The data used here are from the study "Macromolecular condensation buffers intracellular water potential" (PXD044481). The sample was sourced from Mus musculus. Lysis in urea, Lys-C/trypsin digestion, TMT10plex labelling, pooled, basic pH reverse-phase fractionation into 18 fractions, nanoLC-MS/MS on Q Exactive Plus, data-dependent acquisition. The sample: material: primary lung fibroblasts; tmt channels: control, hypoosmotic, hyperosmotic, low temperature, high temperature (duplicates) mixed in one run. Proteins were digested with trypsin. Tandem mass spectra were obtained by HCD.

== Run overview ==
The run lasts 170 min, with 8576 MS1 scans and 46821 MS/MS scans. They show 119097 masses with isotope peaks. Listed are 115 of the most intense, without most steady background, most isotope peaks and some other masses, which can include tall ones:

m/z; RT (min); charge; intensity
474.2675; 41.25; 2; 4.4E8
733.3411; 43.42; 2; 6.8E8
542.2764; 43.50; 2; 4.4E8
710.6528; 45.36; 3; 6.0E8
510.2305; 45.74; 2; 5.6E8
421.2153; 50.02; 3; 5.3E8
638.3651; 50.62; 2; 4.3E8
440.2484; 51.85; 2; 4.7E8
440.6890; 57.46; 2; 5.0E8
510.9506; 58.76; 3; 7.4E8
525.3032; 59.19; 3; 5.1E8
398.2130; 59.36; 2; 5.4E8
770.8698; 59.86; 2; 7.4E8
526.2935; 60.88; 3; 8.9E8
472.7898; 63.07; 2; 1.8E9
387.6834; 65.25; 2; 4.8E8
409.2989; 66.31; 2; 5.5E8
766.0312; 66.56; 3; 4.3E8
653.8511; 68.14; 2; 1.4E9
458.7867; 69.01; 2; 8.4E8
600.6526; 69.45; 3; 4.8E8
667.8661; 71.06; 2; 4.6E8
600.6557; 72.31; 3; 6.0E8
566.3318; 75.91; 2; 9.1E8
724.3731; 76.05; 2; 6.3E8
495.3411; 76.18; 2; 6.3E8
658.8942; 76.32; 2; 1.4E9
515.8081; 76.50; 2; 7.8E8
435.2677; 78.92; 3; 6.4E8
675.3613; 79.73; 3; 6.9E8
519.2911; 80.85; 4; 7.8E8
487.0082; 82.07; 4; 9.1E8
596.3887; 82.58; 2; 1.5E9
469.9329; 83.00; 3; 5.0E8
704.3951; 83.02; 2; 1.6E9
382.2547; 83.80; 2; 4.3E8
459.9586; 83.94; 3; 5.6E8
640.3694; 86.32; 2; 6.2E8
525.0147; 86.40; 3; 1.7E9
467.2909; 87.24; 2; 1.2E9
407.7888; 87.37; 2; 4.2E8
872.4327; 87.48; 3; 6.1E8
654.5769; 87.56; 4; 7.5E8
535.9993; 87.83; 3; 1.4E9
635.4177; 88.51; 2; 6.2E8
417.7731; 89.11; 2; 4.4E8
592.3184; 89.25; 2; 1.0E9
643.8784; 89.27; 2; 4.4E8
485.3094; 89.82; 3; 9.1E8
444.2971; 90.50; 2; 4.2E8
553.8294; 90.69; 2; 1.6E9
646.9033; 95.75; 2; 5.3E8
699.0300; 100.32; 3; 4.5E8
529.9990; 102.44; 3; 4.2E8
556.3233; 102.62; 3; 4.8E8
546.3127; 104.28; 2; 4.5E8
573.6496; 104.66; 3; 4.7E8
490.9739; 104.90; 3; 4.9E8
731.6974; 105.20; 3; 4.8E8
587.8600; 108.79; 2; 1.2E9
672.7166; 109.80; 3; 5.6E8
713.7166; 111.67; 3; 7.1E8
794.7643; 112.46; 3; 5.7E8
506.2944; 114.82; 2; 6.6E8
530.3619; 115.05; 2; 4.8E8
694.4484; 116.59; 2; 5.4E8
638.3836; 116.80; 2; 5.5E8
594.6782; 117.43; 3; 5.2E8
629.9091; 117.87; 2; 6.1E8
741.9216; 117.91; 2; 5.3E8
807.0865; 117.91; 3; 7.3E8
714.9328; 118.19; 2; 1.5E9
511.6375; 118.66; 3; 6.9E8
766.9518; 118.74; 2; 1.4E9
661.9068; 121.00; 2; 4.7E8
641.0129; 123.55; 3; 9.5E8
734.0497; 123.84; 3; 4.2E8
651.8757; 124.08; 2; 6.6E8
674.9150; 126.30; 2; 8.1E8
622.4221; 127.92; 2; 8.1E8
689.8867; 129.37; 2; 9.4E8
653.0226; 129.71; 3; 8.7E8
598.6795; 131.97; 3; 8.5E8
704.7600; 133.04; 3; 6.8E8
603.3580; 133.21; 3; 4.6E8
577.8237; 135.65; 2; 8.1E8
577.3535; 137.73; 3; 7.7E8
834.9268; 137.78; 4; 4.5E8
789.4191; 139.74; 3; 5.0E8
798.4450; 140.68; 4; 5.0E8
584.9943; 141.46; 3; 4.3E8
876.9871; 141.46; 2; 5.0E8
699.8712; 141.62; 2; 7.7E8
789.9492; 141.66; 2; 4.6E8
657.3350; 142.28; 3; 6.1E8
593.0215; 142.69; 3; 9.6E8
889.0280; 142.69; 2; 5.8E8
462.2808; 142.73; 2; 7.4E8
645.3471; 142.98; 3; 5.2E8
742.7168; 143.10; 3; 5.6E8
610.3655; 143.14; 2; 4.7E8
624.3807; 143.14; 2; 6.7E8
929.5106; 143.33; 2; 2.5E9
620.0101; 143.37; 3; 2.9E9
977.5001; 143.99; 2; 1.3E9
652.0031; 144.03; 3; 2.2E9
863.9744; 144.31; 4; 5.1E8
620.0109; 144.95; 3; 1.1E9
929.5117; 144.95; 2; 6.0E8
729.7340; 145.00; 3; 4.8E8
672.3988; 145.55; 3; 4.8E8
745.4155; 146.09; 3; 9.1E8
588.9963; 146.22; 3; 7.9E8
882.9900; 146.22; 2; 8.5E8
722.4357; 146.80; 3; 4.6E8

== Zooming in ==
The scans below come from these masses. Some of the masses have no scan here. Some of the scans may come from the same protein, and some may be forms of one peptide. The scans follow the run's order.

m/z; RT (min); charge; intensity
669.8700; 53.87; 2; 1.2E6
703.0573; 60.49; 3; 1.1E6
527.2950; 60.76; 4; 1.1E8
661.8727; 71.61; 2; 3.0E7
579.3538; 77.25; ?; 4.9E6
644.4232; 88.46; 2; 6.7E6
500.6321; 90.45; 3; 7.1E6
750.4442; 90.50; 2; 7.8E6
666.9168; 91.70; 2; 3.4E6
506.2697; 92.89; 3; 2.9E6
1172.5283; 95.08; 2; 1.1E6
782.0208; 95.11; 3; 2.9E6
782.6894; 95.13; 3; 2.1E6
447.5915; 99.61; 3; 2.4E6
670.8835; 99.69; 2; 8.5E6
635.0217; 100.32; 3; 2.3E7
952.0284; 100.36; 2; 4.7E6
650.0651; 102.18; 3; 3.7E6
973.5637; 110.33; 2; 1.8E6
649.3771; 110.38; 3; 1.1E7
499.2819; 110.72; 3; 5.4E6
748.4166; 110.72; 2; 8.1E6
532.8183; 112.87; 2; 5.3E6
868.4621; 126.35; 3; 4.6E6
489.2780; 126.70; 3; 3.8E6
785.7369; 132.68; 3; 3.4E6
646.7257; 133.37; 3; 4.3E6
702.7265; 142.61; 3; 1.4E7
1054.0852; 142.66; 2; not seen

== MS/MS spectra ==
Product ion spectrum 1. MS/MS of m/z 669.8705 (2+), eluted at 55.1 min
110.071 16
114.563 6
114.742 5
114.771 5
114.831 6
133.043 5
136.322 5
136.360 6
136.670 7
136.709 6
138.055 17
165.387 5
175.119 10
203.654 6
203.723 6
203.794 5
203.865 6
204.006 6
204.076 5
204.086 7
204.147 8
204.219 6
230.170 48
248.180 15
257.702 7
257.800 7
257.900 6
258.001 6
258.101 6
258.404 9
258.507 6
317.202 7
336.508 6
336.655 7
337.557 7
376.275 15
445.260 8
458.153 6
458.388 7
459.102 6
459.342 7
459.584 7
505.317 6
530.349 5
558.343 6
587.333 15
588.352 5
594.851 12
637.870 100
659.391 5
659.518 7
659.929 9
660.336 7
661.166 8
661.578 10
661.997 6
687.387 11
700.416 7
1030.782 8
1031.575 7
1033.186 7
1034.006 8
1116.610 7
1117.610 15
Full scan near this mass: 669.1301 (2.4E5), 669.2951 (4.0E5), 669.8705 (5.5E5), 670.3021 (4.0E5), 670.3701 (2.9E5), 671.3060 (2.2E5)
Hits:
* (tmt)-SQLEM(ox)EK(tmt) (confidence 90%)
Source protein: Protein phosphatase 1 regulatory subunit 12A (Ppp1r12a, Q9DBR7)
Matched peaks: cleaved tag = 230.170 | b1 = 317.202 | y1 = 376.275 | b2 = 445.260 | y2 = 505.317 | a3 = 530.349 | b3 = 558.343 | y3-64 = 588.352 | precursor-64^2+ = 637.870 | a4 = 659.391 | b4 = 687.387

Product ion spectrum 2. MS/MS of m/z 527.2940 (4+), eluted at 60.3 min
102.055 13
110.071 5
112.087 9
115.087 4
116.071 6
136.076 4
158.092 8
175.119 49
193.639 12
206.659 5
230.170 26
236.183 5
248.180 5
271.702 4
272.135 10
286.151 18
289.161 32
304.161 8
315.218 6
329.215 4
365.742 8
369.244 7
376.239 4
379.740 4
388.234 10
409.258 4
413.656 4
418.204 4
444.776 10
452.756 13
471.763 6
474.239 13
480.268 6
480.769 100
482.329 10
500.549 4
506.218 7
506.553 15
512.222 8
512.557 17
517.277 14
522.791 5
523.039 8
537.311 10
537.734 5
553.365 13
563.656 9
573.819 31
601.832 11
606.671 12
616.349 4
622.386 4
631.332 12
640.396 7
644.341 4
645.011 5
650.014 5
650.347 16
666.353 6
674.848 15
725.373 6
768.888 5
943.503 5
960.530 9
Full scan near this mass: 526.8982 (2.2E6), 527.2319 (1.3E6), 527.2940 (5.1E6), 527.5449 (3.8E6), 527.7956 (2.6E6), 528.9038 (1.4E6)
Hits:
* (tmt)-RLASTSDIEEK(tmt)ENR (confidence 99%)
Source protein: Protein phosphatase 1 regulatory subunit 12A (Ppp1r12a, Q9DBR7)
Matched peaks: Imm-E = 102.055 | Imm-R-17 = 112.087 | y1-17 = 158.092 | y1 = 175.119 | b1^2+ = 193.639 | cleaved tag = 230.170 | y2-17 = 272.135 | y2 = 289.161 | b4^2+ = 329.215 | b5^2+ = 379.740 | y4^2+ = 388.234 | y3 = 418.204 | y5^2+ = 452.756 | b7-18^2+ = 471.763 | b7^2+ = 480.769 | b2-17 = 482.329 | y6^2+ = 517.277 | precursor-18^4+ = 522.791 | precursor-17^4+ = 523.039 | b8^2+ = 537.311 | b3-17 = 553.365 | b11^3+ = 563.656 | y7^2+ = 573.819 | b9^2+ = 601.832 | b12^3+ = 606.671 | internal-EEK(tmt) = 616.349 | y8^2+ = 631.332 | b4-17 = 640.396 | b10^2+ = 666.353 | y9^2+ = 674.848 | y10^2+ = 725.373 | y11^2+ = 768.888 | b7-17 = 943.503 | b7 = 960.530

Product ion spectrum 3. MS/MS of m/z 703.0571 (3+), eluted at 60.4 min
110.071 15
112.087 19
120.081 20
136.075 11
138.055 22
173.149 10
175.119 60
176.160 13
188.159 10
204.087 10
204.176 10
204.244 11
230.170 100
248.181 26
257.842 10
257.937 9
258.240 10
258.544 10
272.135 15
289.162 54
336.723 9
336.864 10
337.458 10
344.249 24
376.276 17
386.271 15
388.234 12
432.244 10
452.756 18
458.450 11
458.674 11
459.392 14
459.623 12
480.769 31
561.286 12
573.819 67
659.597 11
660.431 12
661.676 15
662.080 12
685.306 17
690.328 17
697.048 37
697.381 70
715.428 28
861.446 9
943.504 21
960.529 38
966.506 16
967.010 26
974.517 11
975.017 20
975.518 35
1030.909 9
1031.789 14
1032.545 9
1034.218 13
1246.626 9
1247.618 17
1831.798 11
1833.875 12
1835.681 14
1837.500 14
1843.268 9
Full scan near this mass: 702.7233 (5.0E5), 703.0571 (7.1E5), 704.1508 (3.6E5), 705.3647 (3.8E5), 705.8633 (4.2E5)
Hits:
* (tmt)-RLASTSDIEEK(tmt)ENR as its M+1 isotope (confidence 85%)
* another sequence or form (confidence 15%)
Source protein: Protein phosphatase 1 regulatory subunit 12A (Ppp1r12a, Q9DBR7)
Matched peaks: Imm-R-17 = 112.087 | y1 = 175.119 | cleaved tag = 230.170 | y2-17 = 272.135 | y2 = 289.162 | b1 = 386.271 | y4^2+ = 388.234 | y5^2+ = 452.756 | b7^2+ = 480.769 | y7^2+ = 573.819 | precursor-17^3+ = 697.048 | precursor-17^3+ iso1 = 697.381 | b7-17 = 943.504 | b7 = 960.529

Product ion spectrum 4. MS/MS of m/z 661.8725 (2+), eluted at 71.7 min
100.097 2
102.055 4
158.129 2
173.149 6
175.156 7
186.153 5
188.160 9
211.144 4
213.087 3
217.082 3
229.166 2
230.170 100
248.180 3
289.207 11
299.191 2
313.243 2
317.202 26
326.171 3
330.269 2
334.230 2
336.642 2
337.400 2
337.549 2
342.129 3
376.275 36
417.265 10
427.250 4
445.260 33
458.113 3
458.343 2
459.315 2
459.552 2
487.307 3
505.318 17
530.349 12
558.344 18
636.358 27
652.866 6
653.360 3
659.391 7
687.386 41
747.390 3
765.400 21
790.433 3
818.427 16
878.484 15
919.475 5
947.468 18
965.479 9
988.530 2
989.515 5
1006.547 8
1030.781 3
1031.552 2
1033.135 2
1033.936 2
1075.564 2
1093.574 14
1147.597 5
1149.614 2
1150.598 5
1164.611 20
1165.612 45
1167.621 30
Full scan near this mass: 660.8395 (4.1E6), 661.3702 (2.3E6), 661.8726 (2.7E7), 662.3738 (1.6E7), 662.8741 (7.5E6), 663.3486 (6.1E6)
Against scan 1, the neutral mass is about 16.00 Da lighter. Recurring here: scan 1's b1, b2, b3, b4, y1 and y2.
Hits:
* (tmt)-SQLEMEK(tmt) (confidence 99%)
Source protein: Protein phosphatase 1 regulatory subunit 12A (Ppp1r12a, Q9DBR7)
Matched peaks: Imm-E = 102.055 | cleaved tag = 230.170 | a1 = 289.207 | b1 = 317.202 | y1 = 376.275 | a2 = 417.265 | b2-18 = 427.250 | b2 = 445.260 | y2-18 = 487.307 | y2 = 505.318 | a3 = 530.349 | b3 = 558.344 | y3 = 636.358 | precursor-18^2+ = 652.866 | precursor-17^2+ = 653.360 | a4 = 659.391 | b4 = 687.386 | y4-18 = 747.390 | y4 = 765.400 | a5 = 790.433 | b5 = 818.427 | y5 = 878.484 | a6 = 919.475 | b6 = 947.468 | y6-18 = 988.530 | y6-17 = 989.515 | y6 = 1006.547

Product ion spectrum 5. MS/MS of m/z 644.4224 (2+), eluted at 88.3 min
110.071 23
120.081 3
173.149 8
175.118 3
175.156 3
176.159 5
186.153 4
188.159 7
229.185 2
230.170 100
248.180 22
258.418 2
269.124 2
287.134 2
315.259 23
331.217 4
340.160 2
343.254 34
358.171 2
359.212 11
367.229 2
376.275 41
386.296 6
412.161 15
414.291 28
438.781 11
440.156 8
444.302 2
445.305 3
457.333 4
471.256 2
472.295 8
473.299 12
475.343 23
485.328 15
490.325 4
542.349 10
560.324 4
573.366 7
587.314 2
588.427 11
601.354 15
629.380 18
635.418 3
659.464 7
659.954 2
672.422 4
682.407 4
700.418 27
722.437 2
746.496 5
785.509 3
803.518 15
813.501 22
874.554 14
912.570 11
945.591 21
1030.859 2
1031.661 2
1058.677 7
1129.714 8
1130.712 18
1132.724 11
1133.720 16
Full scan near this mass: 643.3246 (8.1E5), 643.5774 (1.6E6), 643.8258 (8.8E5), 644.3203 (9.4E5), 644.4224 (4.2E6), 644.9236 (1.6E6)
Hits:
* (tmt)-LAAGSAIVK(tmt) (confidence 99%)
Source protein: Sister chromatid cohesion protein PDS5 homolog B (Pds5b, Q4VA53)
Matched peaks: cleaved tag = 230.170 | internal-AAGS = 287.134 | a1 = 315.259 | b1 = 343.254 | y1 = 376.275 | a2 = 386.296 | b2 = 414.291 | a3 = 457.333 | y8^2+ = 473.299 | y2 = 475.343 | b3 = 485.328 | b4 = 542.349 | y3 = 588.427 | b5 = 629.380 | precursor-18^2+ = 635.418 | y4 = 659.464 | a6 = 672.422 | b6-18 = 682.407 | b6 = 700.418 | y5 = 746.496 | y6-18 = 785.509 | y6 = 803.518 | b7 = 813.501 | y7 = 874.554 | b8 = 912.570 | y8 = 945.591

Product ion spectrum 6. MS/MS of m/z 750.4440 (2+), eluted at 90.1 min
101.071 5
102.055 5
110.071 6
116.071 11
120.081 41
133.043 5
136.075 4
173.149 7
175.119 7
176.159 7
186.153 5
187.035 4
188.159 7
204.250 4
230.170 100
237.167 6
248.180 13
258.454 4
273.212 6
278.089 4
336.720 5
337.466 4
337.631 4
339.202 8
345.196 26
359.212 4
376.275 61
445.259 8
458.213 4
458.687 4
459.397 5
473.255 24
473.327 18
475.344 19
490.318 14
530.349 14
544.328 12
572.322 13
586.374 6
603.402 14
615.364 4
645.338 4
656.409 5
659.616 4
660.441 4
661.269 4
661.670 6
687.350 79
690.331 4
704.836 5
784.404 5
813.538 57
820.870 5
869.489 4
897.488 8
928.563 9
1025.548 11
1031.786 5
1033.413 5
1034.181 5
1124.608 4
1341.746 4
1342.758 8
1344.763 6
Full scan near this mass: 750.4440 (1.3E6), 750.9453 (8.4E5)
Hits:
* (tmt)-DQVDPLQVK(tmt) (confidence 99%)
Source protein: Microtubule-actin cross-linking factor 1, isoforms 1/2/3/4 (Macf1, Q9QXZ0)
Matched peaks: Imm-Q = 101.071 | cleaved tag = 230.170 | internal-PLQ = 339.202 | b1 = 345.196 | y1 = 376.275 | a2 = 445.259 | b2 = 473.255 | y2 = 475.344 | a3 = 544.328 | b3 = 572.322 | y3-17 = 586.374 | y3 = 603.402 | b4 = 687.350 | b5 = 784.404 | y5 = 813.538 | a6 = 869.489 | b6 = 897.488 | y6 = 928.563 | b7 = 1025.548 | b8 = 1124.608

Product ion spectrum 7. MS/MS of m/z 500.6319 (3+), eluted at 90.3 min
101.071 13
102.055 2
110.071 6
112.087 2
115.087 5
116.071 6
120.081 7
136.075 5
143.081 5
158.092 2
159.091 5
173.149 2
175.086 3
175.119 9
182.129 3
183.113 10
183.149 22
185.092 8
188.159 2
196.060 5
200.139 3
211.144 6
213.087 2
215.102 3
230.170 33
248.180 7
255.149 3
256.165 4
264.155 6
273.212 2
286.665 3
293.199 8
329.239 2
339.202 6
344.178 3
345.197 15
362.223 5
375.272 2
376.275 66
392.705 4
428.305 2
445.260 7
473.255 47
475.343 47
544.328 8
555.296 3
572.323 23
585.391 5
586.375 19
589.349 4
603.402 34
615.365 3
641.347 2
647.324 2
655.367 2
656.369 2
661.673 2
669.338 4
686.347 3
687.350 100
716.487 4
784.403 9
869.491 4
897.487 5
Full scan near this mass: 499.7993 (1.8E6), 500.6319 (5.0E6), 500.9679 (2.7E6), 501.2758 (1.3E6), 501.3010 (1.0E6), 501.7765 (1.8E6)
Same neutral mass as scan 6, at another charge and at about the same time. Recurring here: scan 6's b2, b3, b4, b5, b6, y1, y2 and y3.
Hits:
* (tmt)-DQVDPLQVK(tmt) (confidence 99%)
Source protein: Microtubule-actin cross-linking factor 1, isoforms 1/2/3/4 (Macf1, Q9QXZ0)
Matched peaks: Imm-Q = 101.071 | internal-PL-28 = 183.149 | internal-DP-28 = 185.092 | internal-PL = 211.144 | internal-DP = 213.087 | internal-VD = 215.102 | cleaved tag = 230.170 | internal-PLQ = 339.202 | b1 = 345.197 | y1 = 376.275 | a2 = 445.260 | b2 = 473.255 | y2 = 475.343 | a3 = 544.328 | b3-17 = 555.296 | b3 = 572.323 | y3-18 = 585.391 | y3-17 = 586.375 | y3 = 603.402 | b4-18 = 669.338 | b4 = 687.350 | y4 = 716.487 | b5 = 784.403 | a6 = 869.491 | b6 = 897.487

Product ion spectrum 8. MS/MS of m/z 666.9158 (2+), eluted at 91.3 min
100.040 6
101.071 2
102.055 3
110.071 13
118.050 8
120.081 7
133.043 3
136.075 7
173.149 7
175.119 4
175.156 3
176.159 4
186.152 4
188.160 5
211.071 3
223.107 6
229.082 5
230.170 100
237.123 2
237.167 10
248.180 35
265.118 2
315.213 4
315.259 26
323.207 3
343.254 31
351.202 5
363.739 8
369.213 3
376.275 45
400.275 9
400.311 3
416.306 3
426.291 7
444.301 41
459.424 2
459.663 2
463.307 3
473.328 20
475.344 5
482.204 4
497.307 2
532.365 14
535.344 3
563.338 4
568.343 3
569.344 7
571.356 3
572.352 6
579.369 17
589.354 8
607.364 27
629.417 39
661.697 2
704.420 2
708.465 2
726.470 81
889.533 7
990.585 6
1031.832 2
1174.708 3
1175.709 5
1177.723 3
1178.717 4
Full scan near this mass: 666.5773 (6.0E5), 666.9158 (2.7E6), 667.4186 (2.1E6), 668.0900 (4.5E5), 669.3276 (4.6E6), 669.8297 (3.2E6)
Hits:
* (tmt)-ITYPPGVK(tmt) (confidence 99%)
Source protein: Sister chromatid cohesion protein PDS5 homolog B (Pds5b, Q4VA53)
Matched peaks: Imm-Y = 136.075 | cleaved tag = 230.170 | internal-TY-28 = 237.123 | internal-TY = 265.118 | y4^2+ = 315.213 | a1 = 315.259 | b1 = 343.254 | internal-PPGV = 351.202 | y5^2+ = 363.739 | y1 = 376.275 | a2 = 416.306 | b2-18 = 426.291 | b2 = 444.301 | y2 = 475.344 | y3 = 532.365 | a3 = 579.369 | b3-18 = 589.354 | b3 = 607.364 | y4 = 629.417 | b4 = 704.420 | y5 = 726.470 | y6 = 889.533 | y7 = 990.585

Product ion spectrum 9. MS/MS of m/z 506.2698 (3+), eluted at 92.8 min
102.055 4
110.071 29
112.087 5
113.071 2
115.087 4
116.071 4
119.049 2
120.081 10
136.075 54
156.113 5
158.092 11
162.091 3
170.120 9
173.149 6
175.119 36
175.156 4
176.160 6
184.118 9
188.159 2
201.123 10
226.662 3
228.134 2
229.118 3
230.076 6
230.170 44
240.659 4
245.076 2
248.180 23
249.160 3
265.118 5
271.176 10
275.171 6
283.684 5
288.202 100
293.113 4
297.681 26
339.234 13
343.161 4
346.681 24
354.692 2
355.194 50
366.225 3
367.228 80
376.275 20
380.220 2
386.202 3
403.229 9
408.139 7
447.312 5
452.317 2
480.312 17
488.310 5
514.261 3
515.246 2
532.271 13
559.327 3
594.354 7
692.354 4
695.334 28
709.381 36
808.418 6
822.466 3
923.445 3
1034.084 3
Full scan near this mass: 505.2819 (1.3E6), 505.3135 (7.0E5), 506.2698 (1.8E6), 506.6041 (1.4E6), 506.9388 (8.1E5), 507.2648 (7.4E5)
Hits:
* (tmt)-HINDLYEDLR (confidence 99%)
Source protein: Microtubule-actin cross-linking factor 1, isoforms 1/2/3/4 (Macf1, Q9QXZ0)
Matched peaks: Imm-E = 102.055 | Imm-H = 110.071 | Imm-R-17 = 112.087 | Imm-Y = 136.075 | y1-17 = 158.092 | y1 = 175.119 | b1^2+ = 184.118 | internal-DL-28 = 201.123 | internal-IN = 228.134 | internal-DL = 229.118 | internal-ND = 230.076 | cleaved tag = 230.170 | b2^2+ = 240.659 | internal-ED = 245.076 | internal-YE-28 = 265.118 | y2-17 = 271.176 | y2 = 288.202 | internal-YE = 293.113 | b3^2+ = 297.681 | a1 = 339.234 | internal-IND = 343.161 | b4-17^2+ = 346.681 | b4^2+ = 355.194 | b1 = 367.228 | y3-17 = 386.202 | y3 = 403.229 | internal-YED = 408.139 | a2 = 452.317 | b2 = 480.312 | y4-18 = 514.261 | y4-17 = 515.246 | y4 = 532.271 | b3 = 594.354 | b4-17 = 692.354 | y5 = 695.334 | b4 = 709.381 | y6 = 808.418 | b5 = 822.466 | y7 = 923.445

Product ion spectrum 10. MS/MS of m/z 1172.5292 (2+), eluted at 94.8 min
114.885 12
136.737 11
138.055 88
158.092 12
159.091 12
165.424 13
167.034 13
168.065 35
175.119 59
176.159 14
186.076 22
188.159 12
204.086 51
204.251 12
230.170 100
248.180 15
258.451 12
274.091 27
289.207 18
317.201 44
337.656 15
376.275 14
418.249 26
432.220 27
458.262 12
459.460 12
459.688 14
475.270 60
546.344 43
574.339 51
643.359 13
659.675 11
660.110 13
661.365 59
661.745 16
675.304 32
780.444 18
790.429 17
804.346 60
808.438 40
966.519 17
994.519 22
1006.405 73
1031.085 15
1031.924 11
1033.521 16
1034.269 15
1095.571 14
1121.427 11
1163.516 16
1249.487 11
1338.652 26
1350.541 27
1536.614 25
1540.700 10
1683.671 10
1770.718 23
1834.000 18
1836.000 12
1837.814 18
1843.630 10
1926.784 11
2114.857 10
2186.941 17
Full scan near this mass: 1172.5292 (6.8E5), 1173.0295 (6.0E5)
Hits:
* (tmt)-STGVSFWTQDSDENEQER (confidence 99%)
Source protein: Protein phosphatase 1 regulatory subunit 12A (Ppp1r12a, Q9DBR7)
Matched peaks: y1-17 = 158.092 | Imm-W = 159.091 | y1 = 175.119 | cleaved tag = 230.170 | a1 = 289.207 | b1 = 317.201 | b2 = 418.249 | y3 = 432.220 | b3 = 475.270 | a4 = 546.344 | b4 = 574.339 | b5-18 = 643.359 | b5 = 661.365 | y5 = 675.304 | a6 = 780.444 | b6-18 = 790.429 | y6 = 804.346 | b6 = 808.438 | a7 = 966.519 | b7 = 994.519 | y8 = 1006.405 | b8 = 1095.571 | y9 = 1121.427 | precursor-18^2+ = 1163.516 | y10 = 1249.487 | b10 = 1338.652 | y11 = 1350.541 | y12 = 1536.614 | b12 = 1540.700 | y13 = 1683.671 | y14 = 1770.718

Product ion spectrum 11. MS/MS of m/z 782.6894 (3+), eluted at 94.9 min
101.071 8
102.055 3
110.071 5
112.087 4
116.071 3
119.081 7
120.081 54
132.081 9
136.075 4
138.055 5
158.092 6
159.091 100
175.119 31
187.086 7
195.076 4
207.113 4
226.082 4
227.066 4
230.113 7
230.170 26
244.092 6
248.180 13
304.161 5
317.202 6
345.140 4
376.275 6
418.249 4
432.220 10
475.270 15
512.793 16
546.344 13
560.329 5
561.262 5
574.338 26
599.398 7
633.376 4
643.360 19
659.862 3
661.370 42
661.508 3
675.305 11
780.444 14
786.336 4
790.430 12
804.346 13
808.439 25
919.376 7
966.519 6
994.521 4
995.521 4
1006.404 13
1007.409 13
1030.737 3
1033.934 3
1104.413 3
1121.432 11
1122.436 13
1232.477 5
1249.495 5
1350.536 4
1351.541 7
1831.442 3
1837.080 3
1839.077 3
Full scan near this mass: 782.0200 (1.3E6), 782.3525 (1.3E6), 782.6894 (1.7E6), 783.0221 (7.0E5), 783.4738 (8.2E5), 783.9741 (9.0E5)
Hits:
* (tmt)-STGVSFWTQDSDENEQER as its M+2 isotope (confidence 99%)
Source protein: Protein phosphatase 1 regulatory subunit 12A (Ppp1r12a, Q9DBR7)
Matched peaks: Imm-Q = 101.071 | Imm-E = 102.055 | Imm-R-17 = 112.087 | Imm-F = 120.081 | y1-17 = 158.092 | Imm-W = 159.091 | y1 = 175.119 | internal-TQ = 230.113 | cleaved tag = 230.170 | internal-QD = 244.092 | y2 = 304.161 | b1 = 317.202 | internal-TQD = 345.140 | b2 = 418.249 | y3 = 432.220 | b3 = 475.270 | a4 = 546.344 | y4 = 561.262 | b4 = 574.338 | a5 = 633.376 | b5-18 = 643.360 | b5 = 661.370 | y5 = 675.305 | a6 = 780.444 | y6-18 = 786.336 | b6-18 = 790.430 | y6 = 804.346 | b6 = 808.439 | y7 = 919.376 | a7 = 966.519 | b7 = 994.521 | b7 iso1 = 995.521 | y8 = 1006.404 | y8 iso1 = 1007.409 | y9-17 = 1104.413 | y9 = 1121.432 | y9 iso1 = 1122.436 | y10 = 1249.495 | y11 = 1350.536 | y11 iso1 = 1351.541

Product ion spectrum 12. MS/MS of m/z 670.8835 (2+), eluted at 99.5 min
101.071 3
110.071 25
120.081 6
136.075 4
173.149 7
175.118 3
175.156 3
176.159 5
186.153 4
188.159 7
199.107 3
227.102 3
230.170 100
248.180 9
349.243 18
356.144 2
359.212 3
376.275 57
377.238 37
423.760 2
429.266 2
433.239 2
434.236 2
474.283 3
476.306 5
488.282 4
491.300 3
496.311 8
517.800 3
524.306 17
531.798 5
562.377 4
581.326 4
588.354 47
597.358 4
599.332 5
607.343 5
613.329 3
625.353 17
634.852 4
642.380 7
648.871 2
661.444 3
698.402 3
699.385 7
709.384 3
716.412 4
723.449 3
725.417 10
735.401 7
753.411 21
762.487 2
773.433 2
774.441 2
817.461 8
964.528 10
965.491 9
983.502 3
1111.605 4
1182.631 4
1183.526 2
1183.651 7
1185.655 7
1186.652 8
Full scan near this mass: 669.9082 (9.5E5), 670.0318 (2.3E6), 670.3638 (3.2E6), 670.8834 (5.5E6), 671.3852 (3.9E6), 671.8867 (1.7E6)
Hits:
* (tmt)-FFTQPDK(tmt) (confidence 99%)
Source protein: Sister chromatid cohesion protein PDS5 homolog B (Pds5b, Q4VA53)
Matched peaks: Imm-Q = 101.071 | Imm-F = 120.081 | cleaved tag = 230.170 | a1 = 349.243 | y1 = 376.275 | b1 = 377.238 | y2 = 491.300 | a2 = 496.311 | b2 = 524.306 | y3 = 588.354 | a3 = 597.358 | b3-18 = 607.343 | b3 = 625.353 | y4-18 = 698.402 | y4-17 = 699.385 | y4 = 716.412 | a4 = 725.417 | b4-18 = 735.401 | b4 = 753.411 | y5 = 817.461 | y6 = 964.528 | b6 = 965.491

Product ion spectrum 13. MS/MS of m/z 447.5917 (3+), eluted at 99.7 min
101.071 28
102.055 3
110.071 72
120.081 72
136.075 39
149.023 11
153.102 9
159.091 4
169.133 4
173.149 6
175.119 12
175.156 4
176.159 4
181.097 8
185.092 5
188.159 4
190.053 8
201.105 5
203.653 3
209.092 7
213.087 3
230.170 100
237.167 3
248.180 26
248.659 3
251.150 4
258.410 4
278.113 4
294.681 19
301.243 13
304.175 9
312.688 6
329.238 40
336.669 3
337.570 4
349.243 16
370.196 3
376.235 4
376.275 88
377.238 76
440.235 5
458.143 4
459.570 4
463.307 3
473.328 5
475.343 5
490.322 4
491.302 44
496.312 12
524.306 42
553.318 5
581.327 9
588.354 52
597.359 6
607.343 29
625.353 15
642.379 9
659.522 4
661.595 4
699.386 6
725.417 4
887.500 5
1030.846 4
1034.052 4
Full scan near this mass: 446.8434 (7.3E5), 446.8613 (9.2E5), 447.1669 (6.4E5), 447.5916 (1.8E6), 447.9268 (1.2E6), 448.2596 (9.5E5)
The same neutral mass as scan 12, at another charge and at about the same time. Recurring here: that scan's b1, b2, b3, y1, y2 and y3.
Hits:
* (tmt)-FFTQPDK(tmt) (confidence 98%)
Source protein: Sister chromatid cohesion protein PDS5 homolog B (Pds5b, Q4VA53)
Matched peaks: Imm-Q = 101.071 | Imm-F = 120.081 | internal-PD-28 = 185.092 | internal-PD = 213.087 | cleaved tag = 230.170 | y3^2+ = 294.681 | a1 = 349.243 | y1 = 376.275 | b1 = 377.238 | y2 = 491.302 | a2 = 496.312 | b2 = 524.306 | y3 = 588.354 | a3 = 597.359 | b3-18 = 607.343 | b3 = 625.353 | y4-17 = 699.386

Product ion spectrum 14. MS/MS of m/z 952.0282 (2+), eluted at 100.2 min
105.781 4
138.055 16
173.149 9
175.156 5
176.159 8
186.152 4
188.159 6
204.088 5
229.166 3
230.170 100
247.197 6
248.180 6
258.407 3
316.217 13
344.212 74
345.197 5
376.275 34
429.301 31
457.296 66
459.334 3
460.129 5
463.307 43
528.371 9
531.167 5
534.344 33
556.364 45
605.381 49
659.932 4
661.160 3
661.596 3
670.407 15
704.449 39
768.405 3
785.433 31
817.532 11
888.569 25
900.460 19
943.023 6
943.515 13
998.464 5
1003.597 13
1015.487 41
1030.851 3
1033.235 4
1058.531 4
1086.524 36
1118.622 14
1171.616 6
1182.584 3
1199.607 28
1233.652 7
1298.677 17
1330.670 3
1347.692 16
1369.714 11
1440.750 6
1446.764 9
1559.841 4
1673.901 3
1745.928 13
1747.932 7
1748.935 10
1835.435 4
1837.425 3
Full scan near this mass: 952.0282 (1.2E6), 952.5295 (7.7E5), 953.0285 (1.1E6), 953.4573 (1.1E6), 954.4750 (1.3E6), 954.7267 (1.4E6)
Hits:
* (tmt)-NLVNDDDAIVAASK(tmt) (confidence 99%)
Source protein: Ubiquitin-protein ligase E3A (Ube3a, O08759)
Matched peaks: cleaved tag = 230.170 | a1 = 316.217 | b1 = 344.212 | y1 = 376.275 | a2 = 429.301 | b2 = 457.296 | internal-NDDD = 460.129 | y2 = 463.307 | a3 = 528.371 | y3 = 534.344 | b3 = 556.364 | y4 = 605.381 | b4 = 670.407 | y5 = 704.449 | b5-17 = 768.405 | b5 = 785.433 | y6 = 817.532 | y7 = 888.569 | b6 = 900.460 | precursor-18^2+ = 943.023 | precursor-17^2+ = 943.515 | b7-17 = 998.464 | y8 = 1003.597 | b7 = 1015.487 | a8 = 1058.531 | b8 = 1086.524 | y9 = 1118.622 | a9 = 1171.616 | b9-17 = 1182.584 | b9 = 1199.607 | y10 = 1233.652 | b10 = 1298.677 | y11-17 = 1330.670 | y11 = 1347.692 | b11 = 1369.714 | b12 = 1440.750 | y12 = 1446.764 | y13 = 1559.841

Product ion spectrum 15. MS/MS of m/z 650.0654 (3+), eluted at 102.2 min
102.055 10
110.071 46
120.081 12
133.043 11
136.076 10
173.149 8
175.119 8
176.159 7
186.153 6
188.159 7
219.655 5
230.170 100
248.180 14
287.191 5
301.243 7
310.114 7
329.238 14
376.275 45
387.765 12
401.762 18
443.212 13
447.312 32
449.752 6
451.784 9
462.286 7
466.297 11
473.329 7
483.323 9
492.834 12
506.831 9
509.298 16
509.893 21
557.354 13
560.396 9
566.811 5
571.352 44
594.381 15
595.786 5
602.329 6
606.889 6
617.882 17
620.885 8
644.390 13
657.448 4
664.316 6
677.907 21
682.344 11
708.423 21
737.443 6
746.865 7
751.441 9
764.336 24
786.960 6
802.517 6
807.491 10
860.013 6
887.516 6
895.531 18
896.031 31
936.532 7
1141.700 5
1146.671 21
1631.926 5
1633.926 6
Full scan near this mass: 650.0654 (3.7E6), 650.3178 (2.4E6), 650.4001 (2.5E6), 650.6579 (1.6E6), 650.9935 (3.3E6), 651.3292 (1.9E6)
Hits:
* (tmt)-GTGK(tmt)PLEVNFAK(tmt) (confidence 99%)
Source protein: Laminin subunit alpha-2 (Lama2, Q60675)
Matched peaks: Imm-E = 102.055 | Imm-F = 120.081 | cleaved tag = 230.170 | b1 = 287.191 | y1 = 376.275 | b4^2+ = 401.762 | y2 = 447.312 | b6^2+ = 506.831 | b7^2+ = 571.352 | y3 = 594.381 | b8^2+ = 620.885 | precursor-17^3+ = 644.390 | b9^2+ = 677.907 | y4 = 708.423 | b10^2+ = 751.441 | b11^2+ = 786.960 | b4 = 802.517 | y5 = 807.491 | y6 = 936.532 | b7 = 1141.700 | y8 = 1146.671

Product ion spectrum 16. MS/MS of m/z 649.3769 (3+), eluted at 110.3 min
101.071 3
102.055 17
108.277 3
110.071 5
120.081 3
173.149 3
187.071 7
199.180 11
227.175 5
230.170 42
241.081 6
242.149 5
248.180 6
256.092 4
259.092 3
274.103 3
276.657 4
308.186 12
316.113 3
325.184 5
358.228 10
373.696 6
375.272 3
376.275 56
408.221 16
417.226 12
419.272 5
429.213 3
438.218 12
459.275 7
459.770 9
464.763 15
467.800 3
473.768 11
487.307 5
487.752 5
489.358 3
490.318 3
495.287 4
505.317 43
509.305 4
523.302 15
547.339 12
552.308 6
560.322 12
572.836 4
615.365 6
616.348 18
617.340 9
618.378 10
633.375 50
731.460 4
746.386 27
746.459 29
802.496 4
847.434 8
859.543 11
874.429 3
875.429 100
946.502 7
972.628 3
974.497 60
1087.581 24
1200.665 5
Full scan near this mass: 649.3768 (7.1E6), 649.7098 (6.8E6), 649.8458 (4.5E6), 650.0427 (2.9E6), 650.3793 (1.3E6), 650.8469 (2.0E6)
Hits:
* (tmt)-QTTGEEVLLIQEK(tmt) (confidence 99%)
Source protein: Microtubule-actin cross-linking factor 1, isoforms 1/2/3/4 (Macf1, Q9QXZ0)
Matched peaks: Imm-Q = 101.071 | Imm-E = 102.055 | internal-GE = 187.071 | internal-LL-28 = 199.180 | internal-LL = 227.175 | cleaved tag = 230.170 | internal-EE-18 = 241.081 | internal-IQ = 242.149 | internal-EE = 259.092 | y3-18^2+ = 308.186 | internal-GEE = 316.113 | b1 = 358.228 | y1 = 376.275 | b2 = 459.275 | y2-18 = 487.307 | y2 = 505.317 | b3 = 560.322 | y3-18 = 615.365 | y3-17 = 616.348 | b4 = 617.340 | y3 = 633.375 | b5 = 746.386 | y4 = 746.459 | a6 = 847.434 | y5 = 859.543 | b6 = 875.429 | a7 = 946.502 | y6 = 972.628 | b7 = 974.497 | b8 = 1087.581 | b9 = 1200.665

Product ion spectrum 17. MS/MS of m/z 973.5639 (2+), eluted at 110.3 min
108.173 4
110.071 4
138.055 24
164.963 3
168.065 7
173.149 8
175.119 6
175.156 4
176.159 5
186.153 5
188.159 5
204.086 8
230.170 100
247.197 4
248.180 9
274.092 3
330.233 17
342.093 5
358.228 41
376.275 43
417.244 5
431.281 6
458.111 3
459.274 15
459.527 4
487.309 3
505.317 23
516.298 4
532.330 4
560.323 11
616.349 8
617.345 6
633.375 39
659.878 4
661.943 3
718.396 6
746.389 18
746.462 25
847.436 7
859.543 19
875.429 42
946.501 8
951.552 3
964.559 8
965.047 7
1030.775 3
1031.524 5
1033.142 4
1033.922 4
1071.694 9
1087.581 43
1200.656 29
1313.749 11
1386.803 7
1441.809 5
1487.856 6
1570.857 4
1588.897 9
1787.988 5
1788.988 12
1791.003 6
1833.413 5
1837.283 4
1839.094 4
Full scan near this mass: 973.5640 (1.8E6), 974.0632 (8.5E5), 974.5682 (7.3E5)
Same neutral mass as scan 16, in a different charge state and at about the same time. Recurring here: scan 16's b6, b8, b9, y1, y2, y3, y4 and y5.
Hits:
* (tmt)-QTTGEEVLLIQEK(tmt) (confidence 99%)
Source protein: Microtubule-actin cross-linking factor 1, isoforms 1/2/3/4 (Macf1, Q9QXZ0)
Matched peaks: cleaved tag = 230.170 | a1 = 330.233 | b1 = 358.228 | y1 = 376.275 | a2 = 431.281 | b2 = 459.274 | y2-18 = 487.309 | y2 = 505.317 | a3 = 532.330 | b3 = 560.323 | y3-17 = 616.349 | b4 = 617.345 | y3 = 633.375 | a5 = 718.396 | b5 = 746.389 | y4 = 746.462 | a6 = 847.436 | y5 = 859.543 | b6 = 875.429 | precursor-18^2+ = 964.559 | precursor-17^2+ = 965.047 | y7 = 1071.694 | b8 = 1087.581 | b9 = 1200.656 | b10 = 1313.749 | y10 = 1386.803 | b11 = 1441.809 | y11 = 1487.856 | b12 = 1570.857 | y12 = 1588.897

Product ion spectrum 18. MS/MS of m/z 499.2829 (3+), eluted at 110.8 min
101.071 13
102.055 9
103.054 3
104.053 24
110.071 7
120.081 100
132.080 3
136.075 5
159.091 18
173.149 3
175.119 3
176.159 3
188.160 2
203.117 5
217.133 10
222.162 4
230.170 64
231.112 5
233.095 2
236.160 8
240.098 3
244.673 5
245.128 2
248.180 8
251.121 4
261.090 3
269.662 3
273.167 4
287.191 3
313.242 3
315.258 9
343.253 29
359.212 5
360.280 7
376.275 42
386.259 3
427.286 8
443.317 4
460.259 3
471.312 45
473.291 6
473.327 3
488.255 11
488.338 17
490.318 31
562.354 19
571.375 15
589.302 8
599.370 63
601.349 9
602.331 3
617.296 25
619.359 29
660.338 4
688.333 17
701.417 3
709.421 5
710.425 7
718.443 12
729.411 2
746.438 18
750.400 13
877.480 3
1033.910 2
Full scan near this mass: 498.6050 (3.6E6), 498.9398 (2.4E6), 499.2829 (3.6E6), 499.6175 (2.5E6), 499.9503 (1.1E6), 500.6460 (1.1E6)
Hits:
* (tmt)-LQQFMENK(tmt) (confidence 99%)
Source protein: Microtubule-actin cross-linking factor 1, isoforms 1/2/3/4 (Macf1, Q9QXZ0)
Matched peaks: Imm-Q = 101.071 | Imm-E = 102.055 | Imm-M = 104.053 | Imm-F = 120.081 | cleaved tag = 230.170 | internal-ME-28 = 233.095 | internal-ME = 261.090 | a1 = 315.258 | b1 = 343.253 | y1 = 376.275 | a2 = 443.317 | b2 = 471.312 | y2-17 = 473.291 | y2 = 490.318 | a3 = 571.375 | b3 = 599.370 | y3-18 = 601.349 | y3-17 = 602.331 | y3 = 619.359 | a4 = 718.443 | b4-17 = 729.411 | b4 = 746.438 | y4 = 750.400 | b5 = 877.480

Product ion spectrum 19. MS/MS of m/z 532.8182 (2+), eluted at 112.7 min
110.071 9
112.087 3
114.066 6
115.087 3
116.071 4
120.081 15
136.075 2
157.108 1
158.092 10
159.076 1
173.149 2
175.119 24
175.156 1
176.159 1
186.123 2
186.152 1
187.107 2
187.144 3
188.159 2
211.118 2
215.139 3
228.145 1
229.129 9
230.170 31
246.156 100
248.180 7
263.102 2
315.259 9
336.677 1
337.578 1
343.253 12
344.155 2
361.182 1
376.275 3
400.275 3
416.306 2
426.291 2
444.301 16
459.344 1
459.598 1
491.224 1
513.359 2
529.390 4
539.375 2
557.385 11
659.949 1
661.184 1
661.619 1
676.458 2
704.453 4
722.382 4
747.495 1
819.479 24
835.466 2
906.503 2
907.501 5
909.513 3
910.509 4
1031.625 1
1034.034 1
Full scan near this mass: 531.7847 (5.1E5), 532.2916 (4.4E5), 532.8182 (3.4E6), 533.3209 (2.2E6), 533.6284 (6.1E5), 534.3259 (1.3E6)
Hits:
* (tmt)-LTIFDAR (confidence 99%)
Source protein: Phosphatidylinositol-3-phosphate phosphatase MTMR1 (Mtmr1, Q9Z2C4)
Matched peaks: Imm-R-17 = 112.087 | Imm-F = 120.081 | y1-18 = 157.108 | y1-17 = 158.092 | y1 = 175.119 | internal-TI-28 = 187.144 | internal-TI = 215.139 | y2-18 = 228.145 | y2-17 = 229.129 | cleaved tag = 230.170 | y2 = 246.156 | internal-FD = 263.102 | a1 = 315.259 | b1 = 343.253 | y3-17 = 344.155 | y3 = 361.182 | a2 = 416.306 | b2-18 = 426.291 | b2 = 444.301 | y4-17 = 491.224 | a3 = 529.390 | b3-18 = 539.375 | b3 = 557.385 | a4 = 676.458 | b4 = 704.453 | y6 = 722.382 | b5 = 819.479

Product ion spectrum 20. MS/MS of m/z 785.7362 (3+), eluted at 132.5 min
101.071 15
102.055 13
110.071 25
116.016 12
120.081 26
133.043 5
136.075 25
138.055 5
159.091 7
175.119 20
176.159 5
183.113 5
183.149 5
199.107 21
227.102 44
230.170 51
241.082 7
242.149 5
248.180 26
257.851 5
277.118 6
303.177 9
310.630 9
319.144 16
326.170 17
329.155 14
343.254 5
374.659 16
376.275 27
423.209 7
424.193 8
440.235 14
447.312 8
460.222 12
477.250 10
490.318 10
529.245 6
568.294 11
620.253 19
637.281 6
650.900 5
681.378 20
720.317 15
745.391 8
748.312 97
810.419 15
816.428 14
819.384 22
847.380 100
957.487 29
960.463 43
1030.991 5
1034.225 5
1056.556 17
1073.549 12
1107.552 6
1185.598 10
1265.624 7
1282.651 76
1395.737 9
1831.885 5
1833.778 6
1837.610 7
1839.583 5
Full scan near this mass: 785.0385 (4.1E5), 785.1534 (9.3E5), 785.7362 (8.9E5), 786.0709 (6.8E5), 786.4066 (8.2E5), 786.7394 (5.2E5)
Hits:
* (tmt)-DDC(cam)QVILPEVFEIQHQR (confidence 99%)
Source protein: Microtubule-actin cross-linking factor 1, isoforms 1/2/3/4 (Macf1, Q9QXZ0)
Matched peaks: Imm-Q = 101.071 | Imm-E = 102.055 | Imm-H = 110.071 | Imm-F = 120.081 | Imm-C(cam) = 133.043 | y1 = 175.119 | internal-PE-28 = 199.107 | internal-PE = 227.102 | cleaved tag = 230.170 | internal-IQ = 242.149 | internal-FE = 277.118 | y2 = 303.177 | internal-PEV = 326.170 | y3-17 = 423.209 | y3 = 440.235 | b2 = 460.222 | y4 = 568.294 | b3 = 620.253 | y5 = 681.378 | a4 = 720.317 | b4 = 748.312 | y6 = 810.419 | a5 = 819.384 | b5 = 847.380 | y7 = 957.487 | b6 = 960.463 | y8 = 1056.556 | b7 = 1073.549 | y9 = 1185.598 | y10-17 = 1265.624 | y10 = 1282.651 | y11 = 1395.737

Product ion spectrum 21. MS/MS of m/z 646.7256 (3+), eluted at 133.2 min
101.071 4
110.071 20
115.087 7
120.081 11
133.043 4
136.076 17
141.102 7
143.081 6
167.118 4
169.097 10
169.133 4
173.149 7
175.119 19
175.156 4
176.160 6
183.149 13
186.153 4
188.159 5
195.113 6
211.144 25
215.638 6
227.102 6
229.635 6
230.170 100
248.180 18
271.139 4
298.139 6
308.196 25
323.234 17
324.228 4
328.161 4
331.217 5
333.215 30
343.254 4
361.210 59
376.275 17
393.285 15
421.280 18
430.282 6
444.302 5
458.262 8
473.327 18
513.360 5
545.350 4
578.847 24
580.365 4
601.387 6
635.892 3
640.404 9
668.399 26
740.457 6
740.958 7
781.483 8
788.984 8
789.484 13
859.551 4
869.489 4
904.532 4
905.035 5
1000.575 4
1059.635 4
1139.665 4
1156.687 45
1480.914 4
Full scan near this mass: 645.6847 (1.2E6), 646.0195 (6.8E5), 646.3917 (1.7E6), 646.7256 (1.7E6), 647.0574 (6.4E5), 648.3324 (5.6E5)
Hits:
* (tmt)-MPPLIPAEVDK(tmt)IR as its M+1 isotope (confidence 99%)
Source protein: Microtubule-actin cross-linking factor 1, isoforms 1/2/3/4 (Macf1, Q9QXZ0)
Matched peaks: y1 = 175.119 | cleaved tag = 230.170 | internal-PAE = 298.139 | internal-PPL = 308.196 | y3^2+ = 323.234 | internal-PLI = 324.228 | a1 = 333.215 | b1 = 361.210 | y5-18^2+ = 421.280 | y5^2+ = 430.282 | b2 = 458.262 | y8^2+ = 578.847 | a4 = 640.404 | b4 = 668.399 | y11^2+ = 740.457 | y11^2+ iso1 = 740.958 | b5 = 781.483 | y12^2+ = 788.984 | y12^2+ iso1 = 789.484 | y5 = 859.551 | internal-PAEVDK(tmt) = 869.489 | y7 = 1059.635 | y8-17 = 1139.665 | y8 = 1156.687

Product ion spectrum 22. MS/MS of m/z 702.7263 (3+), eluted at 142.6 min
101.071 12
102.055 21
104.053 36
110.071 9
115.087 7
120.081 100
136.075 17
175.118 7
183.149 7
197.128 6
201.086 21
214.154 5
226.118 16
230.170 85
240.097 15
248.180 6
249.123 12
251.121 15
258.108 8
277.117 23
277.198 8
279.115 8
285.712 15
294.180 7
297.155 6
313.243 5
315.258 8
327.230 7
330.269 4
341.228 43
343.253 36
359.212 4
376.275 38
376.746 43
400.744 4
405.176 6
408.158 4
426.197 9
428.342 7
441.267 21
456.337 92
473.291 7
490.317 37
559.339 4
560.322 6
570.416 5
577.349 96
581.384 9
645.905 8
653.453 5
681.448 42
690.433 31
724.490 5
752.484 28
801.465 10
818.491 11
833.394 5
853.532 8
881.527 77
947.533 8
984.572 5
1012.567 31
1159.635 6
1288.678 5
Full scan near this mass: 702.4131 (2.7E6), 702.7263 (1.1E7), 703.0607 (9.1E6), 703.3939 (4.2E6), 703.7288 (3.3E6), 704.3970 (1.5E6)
Hits:
* (tmt)-LLPQAEMFEQLSNK(tmt) (confidence 99%)
Source protein: Microtubule-actin cross-linking factor 1, isoforms 1/2/3/4 (Macf1, Q9QXZ0)
Matched peaks: Imm-Q = 101.071 | Imm-E = 102.055 | Imm-M = 104.053 | Imm-F = 120.081 | internal-AE = 201.086 | internal-PQ = 226.118 | cleaved tag = 230.170 | internal-EQ-18 = 240.097 | internal-FE-28 = 249.123 | internal-MF-28 = 251.121 | internal-EQ = 258.108 | internal-FE = 277.117 | internal-MF = 279.115 | internal-PQA = 297.155 | a1 = 315.258 | b1 = 343.253 | y1 = 376.275 | y5-18^2+ = 400.744 | internal-FEQ = 405.176 | internal-EMF = 408.158 | internal-PQAE = 426.197 | a2 = 428.342 | b2 = 456.337 | y2-17 = 473.291 | y2 = 490.317 | y3-18 = 559.339 | y3-17 = 560.322 | y3 = 577.349 | a4 = 653.453 | b4 = 681.448 | y4 = 690.433 | a5 = 724.490 | b5 = 752.484 | y5-17 = 801.465 | y5 = 818.491 | a6 = 853.532 | b6 = 881.527 | y6 = 947.533 | a7 = 984.572 | b7 = 1012.567 | b8 = 1159.635 | b9 = 1288.678

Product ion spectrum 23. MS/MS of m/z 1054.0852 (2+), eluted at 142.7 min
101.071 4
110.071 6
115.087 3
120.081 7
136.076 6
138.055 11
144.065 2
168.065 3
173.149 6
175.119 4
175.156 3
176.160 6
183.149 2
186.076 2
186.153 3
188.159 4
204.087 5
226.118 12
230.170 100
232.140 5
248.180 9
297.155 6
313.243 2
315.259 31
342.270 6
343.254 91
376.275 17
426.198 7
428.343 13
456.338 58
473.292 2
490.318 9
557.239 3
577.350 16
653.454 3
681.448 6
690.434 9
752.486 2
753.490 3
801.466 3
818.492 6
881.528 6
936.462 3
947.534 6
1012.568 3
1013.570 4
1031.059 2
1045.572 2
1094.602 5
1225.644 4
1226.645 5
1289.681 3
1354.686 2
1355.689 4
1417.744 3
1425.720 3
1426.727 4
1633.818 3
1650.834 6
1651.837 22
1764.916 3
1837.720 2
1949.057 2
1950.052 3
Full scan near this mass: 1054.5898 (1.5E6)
Hits:
* (tmt)-LLPQAEMFEQLSNK(tmt) as its M+1 isotope (confidence 99%)
Source protein: Microtubule-actin cross-linking factor 1, isoforms 1/2/3/4 (Macf1, Q9QXZ0)
Matched peaks: Imm-Q = 101.071 | Imm-F = 120.081 | internal-PQ = 226.118 | cleaved tag = 230.170 | internal-PQA = 297.155 | a1 = 315.259 | b1 = 343.254 | y1 = 376.275 | internal-PQAE = 426.198 | a2 = 428.343 | b2 = 456.338 | y2-17 = 473.292 | y2 = 490.318 | internal-PQAEM = 557.239 | y3 = 577.350 | a4 = 653.454 | b4 = 681.448 | y4 = 690.434 | b5 = 752.486 | b5 iso1 = 753.490 | y5-17 = 801.466 | y5 = 818.492 | b6 = 881.528 | y6 = 947.534 | b7 = 1012.568 | b7 iso1 = 1013.570 | y7 = 1094.602 | y8 = 1225.644 | y8 iso1 = 1226.645 | y9 = 1354.686 | y9 iso1 = 1355.689 | y10 = 1425.720 | y10 iso1 = 1426.727 | y12-17 = 1633.818 | y12 = 1650.834 | y12 iso1 = 1651.837

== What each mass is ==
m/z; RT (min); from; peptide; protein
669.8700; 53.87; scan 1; (tmt)-SQLEM(ox)EK(tmt); Ppp1r12a
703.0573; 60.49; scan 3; (tmt)-RLASTSDIEEK(tmt)ENR as its M+1 isotope; Ppp1r12a
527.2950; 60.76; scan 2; (tmt)-RLASTSDIEEK(tmt)ENR; Ppp1r12a
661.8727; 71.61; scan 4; (tmt)-SQLEMEK(tmt); Ppp1r12a
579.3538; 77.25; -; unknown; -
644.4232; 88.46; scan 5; (tmt)-LAAGSAIVK(tmt); Pds5b
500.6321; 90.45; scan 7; (tmt)-DQVDPLQVK(tmt); Macf1
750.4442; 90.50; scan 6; (tmt)-DQVDPLQVK(tmt); Macf1
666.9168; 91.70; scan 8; (tmt)-ITYPPGVK(tmt); Pds5b
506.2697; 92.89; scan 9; (tmt)-HINDLYEDLR; Macf1
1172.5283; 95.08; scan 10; (tmt)-STGVSFWTQDSDENEQER; Ppp1r12a
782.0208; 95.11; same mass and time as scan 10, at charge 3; (tmt)-STGVSFWTQDSDENEQER; Ppp1r12a
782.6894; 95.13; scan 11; (tmt)-STGVSFWTQDSDENEQER as its M+2 isotope; Ppp1r12a
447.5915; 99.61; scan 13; (tmt)-FFTQPDK(tmt); Pds5b
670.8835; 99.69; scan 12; (tmt)-FFTQPDK(tmt); Pds5b
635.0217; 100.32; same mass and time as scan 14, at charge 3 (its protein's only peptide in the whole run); (tmt)-NLVNDDDAIVAASK(tmt); Ube3a (rests on one peptide)
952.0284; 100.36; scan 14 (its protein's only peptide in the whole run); (tmt)-NLVNDDDAIVAASK(tmt); Ube3a (rests on one peptide)
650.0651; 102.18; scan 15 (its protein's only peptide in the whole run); (tmt)-GTGK(tmt)PLEVNFAK(tmt); Lama2 (rests on one peptide)
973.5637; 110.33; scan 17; (tmt)-QTTGEEVLLIQEK(tmt); Macf1
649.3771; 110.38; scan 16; (tmt)-QTTGEEVLLIQEK(tmt); Macf1
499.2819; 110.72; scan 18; (tmt)-LQQFMENK(tmt); Macf1
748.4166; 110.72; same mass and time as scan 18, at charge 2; (tmt)-LQQFMENK(tmt); Macf1
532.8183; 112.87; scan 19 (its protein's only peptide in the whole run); (tmt)-LTIFDAR; Mtmr1 (rests on one peptide)
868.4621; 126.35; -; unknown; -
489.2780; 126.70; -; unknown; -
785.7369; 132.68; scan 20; (tmt)-DDC(cam)QVILPEVFEIQHQR; Macf1
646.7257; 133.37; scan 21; (tmt)-MPPLIPAEVDK(tmt)IR as its M+1 isotope; Macf1
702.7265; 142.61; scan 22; (tmt)-LLPQAEMFEQLSNK(tmt); Macf1
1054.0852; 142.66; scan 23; (tmt)-LLPQAEMFEQLSNK(tmt) as its M+1 isotope; Macf1

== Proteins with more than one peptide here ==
- Scans 1, 2, 3, 4, 10 and 11: 3 peptides of Protein phosphatase 1 regulatory subunit 12A (Ppp1r12a, Q9DBR7). These scans cover residues 504-517, 851-868 and 977-983 of its 1029 residues.
- Scans 5, 8, 12 and 13: 3 peptides of Sister chromatid cohesion protein PDS5 homolog B (Pds5b, Q4VA53). These scans cover residues 13-20, 880-888 and 1097-1103 of its 1446 residues.
- Scans 6, 7, 9, 16, 17, 18, 20, 21, 22 and 23: 7 peptides of Microtubule-actin cross-linking factor 1, isoforms 1/2/3/4 (Macf1, Q9QXZ0). These scans cover residues 98-107, 2001-2017, 4181-4202, 5241-5249, 5482-5494 and 5872-5884 of its 7354 residues.